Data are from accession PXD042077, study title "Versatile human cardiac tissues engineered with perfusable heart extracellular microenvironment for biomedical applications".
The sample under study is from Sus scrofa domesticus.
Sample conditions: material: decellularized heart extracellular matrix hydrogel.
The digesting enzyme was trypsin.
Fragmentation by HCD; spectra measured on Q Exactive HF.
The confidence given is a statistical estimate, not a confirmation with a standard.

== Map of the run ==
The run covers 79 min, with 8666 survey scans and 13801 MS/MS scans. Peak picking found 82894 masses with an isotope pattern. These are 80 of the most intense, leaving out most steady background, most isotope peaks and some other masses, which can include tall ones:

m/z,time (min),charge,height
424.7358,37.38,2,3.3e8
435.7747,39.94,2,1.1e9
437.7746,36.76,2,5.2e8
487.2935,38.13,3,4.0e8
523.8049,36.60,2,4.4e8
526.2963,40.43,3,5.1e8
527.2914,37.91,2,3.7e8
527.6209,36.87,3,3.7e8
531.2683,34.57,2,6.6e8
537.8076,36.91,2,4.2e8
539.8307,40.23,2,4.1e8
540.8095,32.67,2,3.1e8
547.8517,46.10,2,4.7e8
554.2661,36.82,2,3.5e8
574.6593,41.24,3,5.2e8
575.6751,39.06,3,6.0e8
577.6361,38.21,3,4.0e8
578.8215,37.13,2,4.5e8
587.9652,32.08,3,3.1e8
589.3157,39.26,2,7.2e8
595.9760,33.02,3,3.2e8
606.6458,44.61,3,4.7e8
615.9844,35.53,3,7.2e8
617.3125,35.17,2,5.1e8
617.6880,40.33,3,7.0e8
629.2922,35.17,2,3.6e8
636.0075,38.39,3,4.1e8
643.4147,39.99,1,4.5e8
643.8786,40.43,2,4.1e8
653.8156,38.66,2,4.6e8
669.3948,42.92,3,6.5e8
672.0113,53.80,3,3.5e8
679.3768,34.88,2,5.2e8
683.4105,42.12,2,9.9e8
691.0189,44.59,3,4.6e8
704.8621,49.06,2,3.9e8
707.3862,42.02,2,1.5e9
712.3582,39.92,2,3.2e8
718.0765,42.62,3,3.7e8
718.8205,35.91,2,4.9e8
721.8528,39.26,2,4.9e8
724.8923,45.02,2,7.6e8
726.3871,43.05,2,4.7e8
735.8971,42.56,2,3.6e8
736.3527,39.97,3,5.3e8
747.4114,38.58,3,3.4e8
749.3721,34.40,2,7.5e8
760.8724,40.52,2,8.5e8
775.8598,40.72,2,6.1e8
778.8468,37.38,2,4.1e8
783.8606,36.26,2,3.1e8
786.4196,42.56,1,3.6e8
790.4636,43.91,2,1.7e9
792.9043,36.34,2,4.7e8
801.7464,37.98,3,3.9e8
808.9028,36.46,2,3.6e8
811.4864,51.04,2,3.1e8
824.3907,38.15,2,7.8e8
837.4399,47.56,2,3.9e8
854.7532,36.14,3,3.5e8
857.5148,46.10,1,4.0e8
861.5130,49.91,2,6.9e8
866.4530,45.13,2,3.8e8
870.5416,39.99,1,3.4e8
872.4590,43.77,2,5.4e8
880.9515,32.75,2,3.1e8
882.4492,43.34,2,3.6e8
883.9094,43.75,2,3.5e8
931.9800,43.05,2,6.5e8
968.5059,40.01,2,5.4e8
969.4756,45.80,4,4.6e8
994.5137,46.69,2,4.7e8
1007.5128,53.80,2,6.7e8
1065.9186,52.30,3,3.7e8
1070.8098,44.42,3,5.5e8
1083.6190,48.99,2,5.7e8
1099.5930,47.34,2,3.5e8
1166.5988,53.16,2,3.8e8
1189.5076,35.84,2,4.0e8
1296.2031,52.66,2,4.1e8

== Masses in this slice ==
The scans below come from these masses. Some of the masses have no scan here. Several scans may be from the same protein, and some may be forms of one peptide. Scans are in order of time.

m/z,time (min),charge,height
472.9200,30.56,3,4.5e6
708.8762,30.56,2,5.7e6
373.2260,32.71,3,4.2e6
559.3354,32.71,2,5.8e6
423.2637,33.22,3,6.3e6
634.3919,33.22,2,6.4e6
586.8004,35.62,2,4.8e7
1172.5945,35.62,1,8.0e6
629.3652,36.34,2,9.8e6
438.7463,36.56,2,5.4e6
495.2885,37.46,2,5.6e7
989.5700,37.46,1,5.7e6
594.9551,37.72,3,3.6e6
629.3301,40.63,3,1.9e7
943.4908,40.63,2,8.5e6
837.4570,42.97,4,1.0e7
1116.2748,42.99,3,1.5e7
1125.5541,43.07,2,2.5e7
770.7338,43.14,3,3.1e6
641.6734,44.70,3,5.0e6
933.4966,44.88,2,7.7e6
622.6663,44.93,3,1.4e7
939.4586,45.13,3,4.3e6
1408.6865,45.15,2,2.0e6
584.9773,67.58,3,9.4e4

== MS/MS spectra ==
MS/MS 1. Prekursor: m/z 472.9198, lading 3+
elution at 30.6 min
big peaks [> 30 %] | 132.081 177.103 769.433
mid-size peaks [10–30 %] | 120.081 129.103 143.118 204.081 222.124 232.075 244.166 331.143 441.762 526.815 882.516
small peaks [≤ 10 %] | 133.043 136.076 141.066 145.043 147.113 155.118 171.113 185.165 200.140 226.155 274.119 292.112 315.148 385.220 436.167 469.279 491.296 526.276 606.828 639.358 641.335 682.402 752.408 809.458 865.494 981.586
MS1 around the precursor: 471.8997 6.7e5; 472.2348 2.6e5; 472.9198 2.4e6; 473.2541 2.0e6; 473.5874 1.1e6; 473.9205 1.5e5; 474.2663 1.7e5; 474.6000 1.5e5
Peptide call: [Carbamidomethyl]-FC[Carbamidomethyl]AVISGRPQPK
Confidence: fairly confident
Fragment matches:
  120.08 imm F
  129.10 y1-H2O
  133.04 imm C(cam)
  143.12 int. AV-CO
  147.11 y1
  171.11 int. AV
  177.10 a1
  204.08 int. C[Carbamidomethyl]A-CO
  226.16 y2-H2O
  232.08 int. C[Carbamidomethyl]A
  244.17 y2
  331.14 int. C[Carbamidomethyl]AV
  385.22 y7++
  436.17 b3
  441.76 y8++
  469.28 y4
  491.30 y9++
  526.82 y10++
  606.83 y11++
  682.40 y6
  752.41 y7-NH3
  769.43 y7
  865.49 y8-NH3
  882.52 y8
  981.59 y9

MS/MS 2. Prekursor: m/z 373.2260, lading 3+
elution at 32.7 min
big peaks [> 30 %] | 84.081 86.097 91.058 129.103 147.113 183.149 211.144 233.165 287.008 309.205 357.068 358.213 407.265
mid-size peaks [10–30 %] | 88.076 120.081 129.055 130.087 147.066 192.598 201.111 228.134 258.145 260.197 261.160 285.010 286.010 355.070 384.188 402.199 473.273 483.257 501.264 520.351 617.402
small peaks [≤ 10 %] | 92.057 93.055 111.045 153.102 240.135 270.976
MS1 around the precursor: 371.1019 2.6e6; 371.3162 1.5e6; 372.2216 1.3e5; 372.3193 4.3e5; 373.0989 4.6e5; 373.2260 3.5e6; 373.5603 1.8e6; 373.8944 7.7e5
Peptide call: KEGSVPIFIK
Confidence: confident
Fragment matches:
  84.08 imm K-NH3
  86.10 imm L/I
  120.08 imm F
  129.10 y1-H2O
  130.09 y1-NH3
  147.11 y1
  192.60 b4-H2O++
  240.14 b2-H2O
  258.15 b2
  260.20 y2
  309.21 y5++
  358.21 int. PIF
  384.19 b4-H2O
  402.20 b4
  407.27 y3
  473.27 a5
  483.26 b5-H2O
  501.26 b5
  520.35 y4
  617.40 y5

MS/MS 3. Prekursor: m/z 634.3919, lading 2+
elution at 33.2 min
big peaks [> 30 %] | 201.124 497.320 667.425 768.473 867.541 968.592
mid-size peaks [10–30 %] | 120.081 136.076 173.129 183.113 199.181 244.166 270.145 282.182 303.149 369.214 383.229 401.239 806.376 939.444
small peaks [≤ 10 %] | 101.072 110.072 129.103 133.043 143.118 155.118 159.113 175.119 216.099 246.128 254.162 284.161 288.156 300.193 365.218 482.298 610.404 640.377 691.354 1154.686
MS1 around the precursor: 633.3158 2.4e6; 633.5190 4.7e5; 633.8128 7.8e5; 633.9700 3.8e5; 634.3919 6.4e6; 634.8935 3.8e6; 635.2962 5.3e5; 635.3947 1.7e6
Peptide call: LSVTVTGIPRPK
Confidence: confident
Fragment matches:
  129.10 y1-H2O
  173.13 a2
  183.11 b2-H2O
  201.12 b2
  244.17 y2
  254.16 int. PR
  270.15 int. SVT-H2O
  282.18 b3-H2O
  288.16 int. SVT
  300.19 b3
  369.21 int. TGIP
  383.23 b4-H2O
  401.24 b4
  482.30 b5-H2O
  497.32 y4
  610.40 y5
  667.43 y6
  768.47 y7
  867.54 y8
  968.59 y9
  1154.69 y11

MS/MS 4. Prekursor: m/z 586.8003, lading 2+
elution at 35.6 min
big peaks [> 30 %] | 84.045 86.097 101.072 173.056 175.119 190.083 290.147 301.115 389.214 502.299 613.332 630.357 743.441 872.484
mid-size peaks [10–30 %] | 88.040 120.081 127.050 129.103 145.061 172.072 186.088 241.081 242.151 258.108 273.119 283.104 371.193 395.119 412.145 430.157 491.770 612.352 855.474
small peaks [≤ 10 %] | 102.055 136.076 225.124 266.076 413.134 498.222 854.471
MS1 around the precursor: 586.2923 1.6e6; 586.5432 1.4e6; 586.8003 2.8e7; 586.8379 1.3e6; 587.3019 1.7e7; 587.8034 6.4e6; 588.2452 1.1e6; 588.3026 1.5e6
Peptide call: DGQELQLVDR
Confidence: confident
Fragment matches:
  84.05 imm E-H2O
  86.10 imm L/I
  88.04 a1
  101.07 imm Q
  102.06 imm E
  145.06 a2
  173.06 b2
  175.12 y1
  186.09 int. GQ
  242.15 int. LQ
  258.11 int. QE
  273.12 a3
  283.10 b3-H2O
  290.15 y2
  301.12 b3
  371.19 int. QEL
  389.21 y3
  412.15 b4-H2O
  413.13 b4-NH3
  430.16 b4
  491.77 y8-H2O++
  502.30 y4
  612.35 y5-H2O
  613.33 y5-NH3
  630.36 y5
  743.44 y6
  854.47 y7-H2O
  872.48 y7

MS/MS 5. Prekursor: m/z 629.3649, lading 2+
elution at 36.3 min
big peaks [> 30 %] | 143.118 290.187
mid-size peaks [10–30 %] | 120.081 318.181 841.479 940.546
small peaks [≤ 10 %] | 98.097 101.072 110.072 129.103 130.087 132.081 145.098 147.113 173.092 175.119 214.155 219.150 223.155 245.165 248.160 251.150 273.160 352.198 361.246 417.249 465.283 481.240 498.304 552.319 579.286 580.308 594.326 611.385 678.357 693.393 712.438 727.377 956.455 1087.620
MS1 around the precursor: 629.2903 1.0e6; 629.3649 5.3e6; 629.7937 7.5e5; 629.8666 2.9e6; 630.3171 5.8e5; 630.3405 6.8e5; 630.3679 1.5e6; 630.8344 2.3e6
Peptide call: [Carbamidomethyl]-LFVETLHITK
Confidence: fairly confident
Fragment matches:
  110.07 imm H
  120.08 imm F
  129.10 y1-H2O
  130.09 y1-NH3
  143.12 a1
  147.11 y1
  223.16 int. LH-CO
  248.16 y2
  251.15 int. LH
  290.19 a2
  318.18 b2
  352.20 int. TLH
  361.25 y3
  417.25 b3
  465.28 int. TLHI
  481.24 int. ETLH
  498.30 y4
  611.39 y5
  712.44 y6
  841.48 y7
  940.55 y8
  1087.62 y9

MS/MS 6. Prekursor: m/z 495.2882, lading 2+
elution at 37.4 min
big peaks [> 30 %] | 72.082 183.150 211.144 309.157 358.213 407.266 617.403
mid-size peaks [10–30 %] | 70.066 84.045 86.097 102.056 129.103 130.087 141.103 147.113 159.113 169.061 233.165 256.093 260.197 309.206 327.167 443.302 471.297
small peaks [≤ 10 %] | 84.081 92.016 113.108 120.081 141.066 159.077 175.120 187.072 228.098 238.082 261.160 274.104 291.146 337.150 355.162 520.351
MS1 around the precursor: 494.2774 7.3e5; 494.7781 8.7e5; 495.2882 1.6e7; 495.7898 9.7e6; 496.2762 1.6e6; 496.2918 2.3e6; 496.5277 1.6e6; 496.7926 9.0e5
Against scan 2, this peptide measures about 128.09 Da lighter. Shared peaks include scan 2's y1, y2, y3, y4, y5 and y5++. Shifted by that mass: scan 2's b4 to 274.10 (b3 here).
Peptide call: EGSVPIFIK
Confidence: confident
Fragment matches:
  70.07 imm P
  72.08 imm V
  84.05 imm E-H2O
  84.08 imm K-NH3
  86.10 imm L/I
  102.06 a1
  120.08 imm F
  129.10 y1-H2O
  130.09 y1-NH3
  147.11 y1
  159.08 a2
  169.06 b2-H2O
  183.15 int. PI-CO
  187.07 b2
  211.14 int. PI
  233.17 int. IF-CO
  256.09 b3-H2O
  260.20 y2
  261.16 int. IF
  274.10 b3
  309.21 y5++
  355.16 b4-H2O
  358.21 int. PIF
  407.27 y3
  471.30 int. PIFI
  520.35 y4
  617.40 y5

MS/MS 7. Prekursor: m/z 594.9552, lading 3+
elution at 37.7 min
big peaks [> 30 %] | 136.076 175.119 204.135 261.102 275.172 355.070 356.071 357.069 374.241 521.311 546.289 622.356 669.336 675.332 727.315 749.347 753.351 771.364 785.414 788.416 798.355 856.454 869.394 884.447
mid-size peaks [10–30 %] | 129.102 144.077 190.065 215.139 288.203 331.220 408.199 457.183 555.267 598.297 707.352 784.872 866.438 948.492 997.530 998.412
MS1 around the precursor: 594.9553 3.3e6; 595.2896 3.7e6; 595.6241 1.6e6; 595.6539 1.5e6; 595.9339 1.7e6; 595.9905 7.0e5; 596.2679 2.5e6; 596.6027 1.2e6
Peptide call: NVH[Carbamidomethyl]FGDAAEYTFVAGK
Confidence: tentative
Other contenders: [Carbamidomethyl]-NVHFGDAAEYTFVAGK - doubtful
The site of the modification is ambiguous.
Fragment matches (top candidate):
  129.10 y1-H2O
  136.08 imm Y
  204.14 y2
  275.17 y3
  374.24 y4
  408.20 b3
  521.31 y5
  555.27 b4
  622.36 y6
  727.32 b6
  785.41 y7
  798.36 b7
  869.39 b8

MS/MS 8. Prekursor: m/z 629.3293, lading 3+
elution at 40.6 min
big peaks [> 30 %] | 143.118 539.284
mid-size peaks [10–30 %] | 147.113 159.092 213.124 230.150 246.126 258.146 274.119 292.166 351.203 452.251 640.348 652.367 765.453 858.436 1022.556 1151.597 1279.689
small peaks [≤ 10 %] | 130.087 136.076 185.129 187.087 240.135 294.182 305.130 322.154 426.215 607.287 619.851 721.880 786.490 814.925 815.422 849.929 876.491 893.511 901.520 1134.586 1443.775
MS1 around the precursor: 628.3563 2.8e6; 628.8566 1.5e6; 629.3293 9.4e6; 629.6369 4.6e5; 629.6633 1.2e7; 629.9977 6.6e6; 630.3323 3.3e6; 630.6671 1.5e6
Peptide call: [Carbamidomethyl]-ISWYKEEQLLSTGFK
Confidence: fairly confident
Fragment matches:
  130.09 y1-NH3
  136.08 imm Y
  143.12 a1
  147.11 y1
  159.09 imm W
  230.15 a2
  240.14 b2-H2O
  246.13 int. SW-CO
  258.15 b2
  274.12 int. SW
  292.17 int. YK
  294.18 y2
  351.20 y3
  426.22 b3-H2O
  452.25 y4
  539.28 y5
  607.29 b4
  640.35 y11++
  652.37 y6
  721.88 y12++
  765.45 y7
  814.93 y13++
  815.42 y13++ isotope
  849.93 y14-NH3++
  858.44 y14++
  876.49 y8-NH3
  893.51 y8
  1022.56 y9
  1151.60 y10
  1279.69 y11

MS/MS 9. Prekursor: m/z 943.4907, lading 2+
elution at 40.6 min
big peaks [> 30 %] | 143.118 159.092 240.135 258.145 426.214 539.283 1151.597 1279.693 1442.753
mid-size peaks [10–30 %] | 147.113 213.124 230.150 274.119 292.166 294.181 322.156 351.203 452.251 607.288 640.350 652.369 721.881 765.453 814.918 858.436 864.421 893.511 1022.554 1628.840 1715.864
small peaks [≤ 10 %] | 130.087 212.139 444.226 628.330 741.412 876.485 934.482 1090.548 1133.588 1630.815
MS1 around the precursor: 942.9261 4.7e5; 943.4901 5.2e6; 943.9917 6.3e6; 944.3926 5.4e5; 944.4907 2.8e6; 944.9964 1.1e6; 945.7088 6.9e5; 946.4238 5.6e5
Same neutral mass as scan 8, in a different charge state and at about the same time. Recurring here: that scan's y8, y9, y10, y11, y11++, y12++, y13++ and y14++.
Peptide call: [Carbamidomethyl]-ISWYKEEQLLSTGFK
Confidence: fairly confident
Fragment matches:
  130.09 y1-NH3
  143.12 a1
  147.11 y1
  159.09 imm W
  230.15 a2
  240.14 b2-H2O
  258.15 b2
  274.12 int. SW
  292.17 int. YK
  294.18 y2
  351.20 y3
  426.21 b3-H2O
  444.23 b3
  452.25 y4
  539.28 y5
  607.29 b4
  640.35 y11++
  652.37 y6
  721.88 y12++
  765.45 y7
  814.92 y13++
  858.44 y14++
  864.42 b6
  876.49 y8-NH3
  893.51 y8
  934.48 precursor-H2O++
  1022.55 y9
  1133.59 y10-H2O
  1151.60 y10
  1279.69 y11
  1442.75 y12
  1628.84 y13
  1715.86 y14

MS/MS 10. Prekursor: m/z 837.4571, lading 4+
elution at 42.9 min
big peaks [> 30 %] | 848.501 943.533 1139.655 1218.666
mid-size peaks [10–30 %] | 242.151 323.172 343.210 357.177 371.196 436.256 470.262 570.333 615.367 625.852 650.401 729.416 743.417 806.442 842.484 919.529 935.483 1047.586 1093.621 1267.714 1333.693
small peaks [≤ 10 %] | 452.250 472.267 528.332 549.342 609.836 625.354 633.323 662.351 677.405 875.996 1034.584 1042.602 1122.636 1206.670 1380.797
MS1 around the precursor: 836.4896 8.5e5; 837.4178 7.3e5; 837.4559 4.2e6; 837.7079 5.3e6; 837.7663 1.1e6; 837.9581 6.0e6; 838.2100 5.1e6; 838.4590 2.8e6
Peptide call: SSVTLYVNAPEPPQILQELQPVTVQSGKPAR
Confidence: fairly confident
Fragment matches:
  242.15 int. QI
  323.17 int. PPQ
  343.21 y3
  357.18 b4-H2O
  371.20 int. LQE
  436.26 int. PPQI
  470.26 b5-H2O
  472.27 y9++
  549.34 int. PPQIL
  570.33 y11++
  625.35 y12-H2O++
  625.85 y12-NH3++
  633.32 b6-H2O
  662.35 int. PEPPQI
  729.42 y20+++
  743.42 y7
  842.48 y8
  876.00 y16++
  935.48 b9
  943.53 y9
  1042.60 y10
  1093.62 y20++
  1122.64 y11-NH3
  1139.66 y11
  1206.67 y22++
  1267.71 y12
  1380.80 y13

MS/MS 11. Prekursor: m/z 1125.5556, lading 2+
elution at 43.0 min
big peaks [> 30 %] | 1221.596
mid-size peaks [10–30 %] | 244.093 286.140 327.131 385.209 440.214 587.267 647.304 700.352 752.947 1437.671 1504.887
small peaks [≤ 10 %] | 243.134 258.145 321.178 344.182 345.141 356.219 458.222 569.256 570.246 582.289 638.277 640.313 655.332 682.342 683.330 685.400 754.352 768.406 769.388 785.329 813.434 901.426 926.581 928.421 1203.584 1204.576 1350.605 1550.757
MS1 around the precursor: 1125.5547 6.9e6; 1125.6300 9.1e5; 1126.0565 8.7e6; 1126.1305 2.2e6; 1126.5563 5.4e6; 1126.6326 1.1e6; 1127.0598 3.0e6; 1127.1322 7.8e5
Peptide call: NETLELLSEPPVC[Carbamidomethyl]SVNFSSK
Confidence: confident
Fragment matches:
  243.13 int. LE
  244.09 b2
  321.18 y3
  327.13 b3-H2O
  344.18 int. ETL
  345.14 b3
  356.22 int. LEL
  440.21 b4-H2O
  458.22 b4
  569.26 b5-H2O
  570.25 b5-NH3
  582.29 y5
  587.27 b5
  640.31 int. PPVC[Carbamidomethyl]SV
  682.34 b6-H2O
  683.33 b6-NH3
  700.35 b6
  813.43 b7
  928.42 y8
  1203.58 y11-H2O
  1204.58 y11-NH3
  1221.60 y11
  1437.67 y13
  1550.76 y14

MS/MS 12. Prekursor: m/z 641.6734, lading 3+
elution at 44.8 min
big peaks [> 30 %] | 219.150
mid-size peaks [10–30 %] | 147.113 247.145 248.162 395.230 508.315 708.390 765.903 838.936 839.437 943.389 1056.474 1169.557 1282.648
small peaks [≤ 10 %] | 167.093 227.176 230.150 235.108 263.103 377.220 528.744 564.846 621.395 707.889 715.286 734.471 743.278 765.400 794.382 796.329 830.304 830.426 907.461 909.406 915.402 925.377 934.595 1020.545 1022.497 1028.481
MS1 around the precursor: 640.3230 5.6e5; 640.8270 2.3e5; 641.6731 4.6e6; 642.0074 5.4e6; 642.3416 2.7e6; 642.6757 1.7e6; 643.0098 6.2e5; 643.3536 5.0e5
Peptide call: FVFDGNDH[Carbamidomethyl]SLIILFTK
Confidence: fairly confident
Fragment matches:
  147.11 y1
  219.15 a2
  227.18 int. LI
  230.15 y2-H2O
  235.11 int. FD-CO
  247.15 b2
  248.16 y2
  263.10 int. FD
  377.22 y3-H2O
  395.23 y3
  508.32 y4
  564.85 y9++
  621.40 y5
  707.89 y12++
  708.39 y12++ isotope
  734.47 y6
  765.40 y13++
  765.90 y13++ isotope
  830.43 y14-NH3++
  838.94 y14++
  839.44 y14++ isotope
  934.60 y8

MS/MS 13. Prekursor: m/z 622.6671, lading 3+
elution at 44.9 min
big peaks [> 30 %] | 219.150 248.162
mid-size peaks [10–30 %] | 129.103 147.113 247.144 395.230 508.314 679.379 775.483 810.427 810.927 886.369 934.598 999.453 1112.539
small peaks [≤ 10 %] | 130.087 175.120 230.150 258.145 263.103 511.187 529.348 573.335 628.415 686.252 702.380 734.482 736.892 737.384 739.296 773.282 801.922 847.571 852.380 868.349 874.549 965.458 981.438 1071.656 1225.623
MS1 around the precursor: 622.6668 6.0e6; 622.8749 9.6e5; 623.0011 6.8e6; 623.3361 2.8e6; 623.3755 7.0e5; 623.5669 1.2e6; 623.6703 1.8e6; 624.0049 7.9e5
Against scan 12, the neutral mass is about 57.02 Da lighter. Recurring here: that scan's b2, y1, y2, y3, y4, y6 and y8. Shifted by that mass, divided by the ion's charge: scan 12's y12++ to 679.38, y13++ to 736.89, y14++ to 810.43.
Peptide call: FVFDGNDHSLIILFTK
Confidence: confident
Fragment matches:
  129.10 y1-H2O
  130.09 y1-NH3
  147.11 y1
  219.15 a2
  230.15 y2-H2O
  247.14 b2
  248.16 y2
  263.10 int. FD
  395.23 y3
  508.31 y4
  679.38 y12++
  734.48 y6
  736.89 y13++
  810.43 y14++
  810.93 y14++ isotope
  847.57 y7
  934.60 y8
  1071.66 y9
Probably co-isolated: AGLEVFVVVVGR (2+, m/z 622.87): y1 175.12, y5 529.35, y6 628.42, y7 775.48, y8 874.55

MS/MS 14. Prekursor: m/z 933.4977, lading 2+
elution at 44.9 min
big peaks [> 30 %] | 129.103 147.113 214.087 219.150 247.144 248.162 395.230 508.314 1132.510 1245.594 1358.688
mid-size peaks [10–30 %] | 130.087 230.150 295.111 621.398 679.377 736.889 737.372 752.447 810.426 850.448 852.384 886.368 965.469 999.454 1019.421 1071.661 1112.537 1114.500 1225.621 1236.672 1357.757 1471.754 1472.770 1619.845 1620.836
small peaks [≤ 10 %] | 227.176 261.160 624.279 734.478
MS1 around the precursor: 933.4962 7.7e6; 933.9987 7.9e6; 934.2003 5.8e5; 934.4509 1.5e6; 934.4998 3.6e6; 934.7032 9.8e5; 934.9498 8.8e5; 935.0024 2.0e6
Same neutral mass as scan 13, at another charge and at about the same time. Shared peaks include scan 13's y2, y3, y4, y6, y9, y12++, y13++ and y14++.
Peptide call: FVFDGNDHSLIILFTK
Confidence: confident
Fragment matches:
  129.10 y1-H2O
  130.09 y1-NH3
  147.11 y1
  219.15 a2
  227.18 int. LI
  230.15 y2-H2O
  247.14 b2
  248.16 y2
  261.16 int. LF
  395.23 y3
  508.31 y4
  621.40 y5
  679.38 y12++
  734.48 y6
  736.89 y13++
  810.43 y14++
  1019.42 b9
  1071.66 y9
  1114.50 b10-H2O
  1132.51 b10
  1245.59 b11
  1357.76 y12
  1358.69 b12
  1471.75 b13
  1472.77 y13
  1619.85 y14
  1620.84 y14 isotope

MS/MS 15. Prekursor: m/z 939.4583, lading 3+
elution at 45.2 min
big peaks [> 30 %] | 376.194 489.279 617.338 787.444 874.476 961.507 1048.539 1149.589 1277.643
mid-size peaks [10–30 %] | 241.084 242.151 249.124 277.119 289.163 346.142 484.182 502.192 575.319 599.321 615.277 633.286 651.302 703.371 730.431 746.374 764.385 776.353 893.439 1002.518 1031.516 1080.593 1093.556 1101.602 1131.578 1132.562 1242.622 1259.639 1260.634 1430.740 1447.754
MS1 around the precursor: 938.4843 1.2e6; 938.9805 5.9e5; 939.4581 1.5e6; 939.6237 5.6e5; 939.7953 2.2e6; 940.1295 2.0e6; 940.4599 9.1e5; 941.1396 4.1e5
Peptide call: EFSSSLLFAEEEGLQTSSSGLQLSNR
Confidence: confident
Fragment matches:
  242.15 int. LQ
  249.12 a2
  277.12 b2
  289.16 y2
  346.14 b3-H2O
  376.19 y3
  489.28 y4
  617.34 y5
  633.29 b6-H2O
  651.30 b6
  746.37 b7-H2O
  764.39 b7
  787.44 y7
  874.48 y8
  893.44 b8-H2O
  961.51 y9
  1031.52 y10-NH3
  1048.54 y10
  1131.58 y11-H2O
  1132.56 y11-NH3
  1149.59 y11
  1259.64 y12-H2O
  1277.64 y12
  1430.74 y14-NH3
  1447.75 y14

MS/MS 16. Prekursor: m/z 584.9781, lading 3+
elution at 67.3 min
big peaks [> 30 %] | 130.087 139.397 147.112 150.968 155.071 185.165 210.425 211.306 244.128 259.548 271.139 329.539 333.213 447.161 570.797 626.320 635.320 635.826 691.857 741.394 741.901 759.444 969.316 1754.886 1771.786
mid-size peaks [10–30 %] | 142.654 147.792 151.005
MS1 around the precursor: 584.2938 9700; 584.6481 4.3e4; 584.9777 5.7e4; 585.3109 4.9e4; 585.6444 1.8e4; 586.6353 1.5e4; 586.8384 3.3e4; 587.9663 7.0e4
Peptide call: NGVVLESNDKYTVSVK isolated at M+1
Confidence: fairly confident
Fragment matches:
  130.09 y1-NH3
  147.11 y1
  271.14 b3
  333.21 y3
  570.80 y10++
  626.32 y11-H2O++
  635.32 y11++
  635.83 y11++ isotope
  691.86 y12++
  741.39 y13++
  741.90 y13++ isotope

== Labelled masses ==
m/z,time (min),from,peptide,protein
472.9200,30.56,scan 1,[Carbamidomethyl]-FC[Carbamidomethyl]AVISGRPQPK,Titin (A0A8D0P1X1)
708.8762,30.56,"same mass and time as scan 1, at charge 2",[Carbamidomethyl]-FC[Carbamidomethyl]AVISGRPQPK,Titin (A0A8D0P1X1)
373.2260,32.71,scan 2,KEGSVPIFIK,Titin (A0A8D0P1X1)
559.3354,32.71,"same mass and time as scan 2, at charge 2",KEGSVPIFIK,Titin (A0A8D0P1X1)
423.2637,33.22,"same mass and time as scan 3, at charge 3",LSVTVTGIPRPK,Titin (A0A8D0P1X1)
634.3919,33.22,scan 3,LSVTVTGIPRPK,Titin (A0A8D0P1X1)
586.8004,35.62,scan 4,DGQELQLVDR,Titin (A0A8D0P1X1)
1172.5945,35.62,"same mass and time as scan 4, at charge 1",DGQELQLVDR,Titin (A0A8D0P1X1)
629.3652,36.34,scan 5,[Carbamidomethyl]-LFVETLHITK,Titin (A0A8D0P1X1)
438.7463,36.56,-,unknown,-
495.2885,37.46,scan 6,EGSVPIFIK,Titin (A0A8D0P1X1)
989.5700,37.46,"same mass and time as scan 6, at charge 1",EGSVPIFIK,Titin (A0A8D0P1X1)
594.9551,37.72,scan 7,NVH[Carbamidomethyl]FGDAAEYTFVAGK (only a guess),"Titin (A0A8D0P1X1), if the peptide is right"
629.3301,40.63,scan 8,[Carbamidomethyl]-ISWYKEEQLLSTGFK,Titin (A0A8D0P1X1)
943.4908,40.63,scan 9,[Carbamidomethyl]-ISWYKEEQLLSTGFK,Titin (A0A8D0P1X1)
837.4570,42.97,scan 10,SSVTLYVNAPEPPQILQELQPVTVQSGKPAR,Titin (A0A8D0P1X1)
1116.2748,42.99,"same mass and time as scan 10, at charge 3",SSVTLYVNAPEPPQILQELQPVTVQSGKPAR,Titin (A0A8D0P1X1)
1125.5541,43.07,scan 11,NETLELLSEPPVC[Carbamidomethyl]SVNFSSK,Titin (A0A8D0P1X1)
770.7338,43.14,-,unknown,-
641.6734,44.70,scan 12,FVFDGNDH[Carbamidomethyl]SLIILFTK,Titin (A0A8D0P1X1)
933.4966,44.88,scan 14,FVFDGNDHSLIILFTK,Titin (A0A8D0P1X1)
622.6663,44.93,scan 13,FVFDGNDHSLIILFTK,Titin (A0A8D0P1X1)
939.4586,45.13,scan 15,EFSSSLLFAEEEGLQTSSSGLQLSNR,Titin (A0A8D0P1X1)
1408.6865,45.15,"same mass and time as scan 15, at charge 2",EFSSSLLFAEEEGLQTSSSGLQLSNR,Titin (A0A8D0P1X1)
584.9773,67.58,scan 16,NGVVLESNDKYTVSVK isolated at M+1,Titin (A0A8D0P1X1)

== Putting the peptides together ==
- Scans 1, 2, 3, 4, 5, 6, 8, 9, 10, 11, 12, 13, 14, 15 and 16: 12 peptides of Titin (A0A8D0P1X1). These scans cover residues 2693-2708, 2827-2836, 3043-3052, 3177-3234, 3525-3580, 3595-3606 and 3624-3639 of its 27034 residues. Scan 7 may belong here too.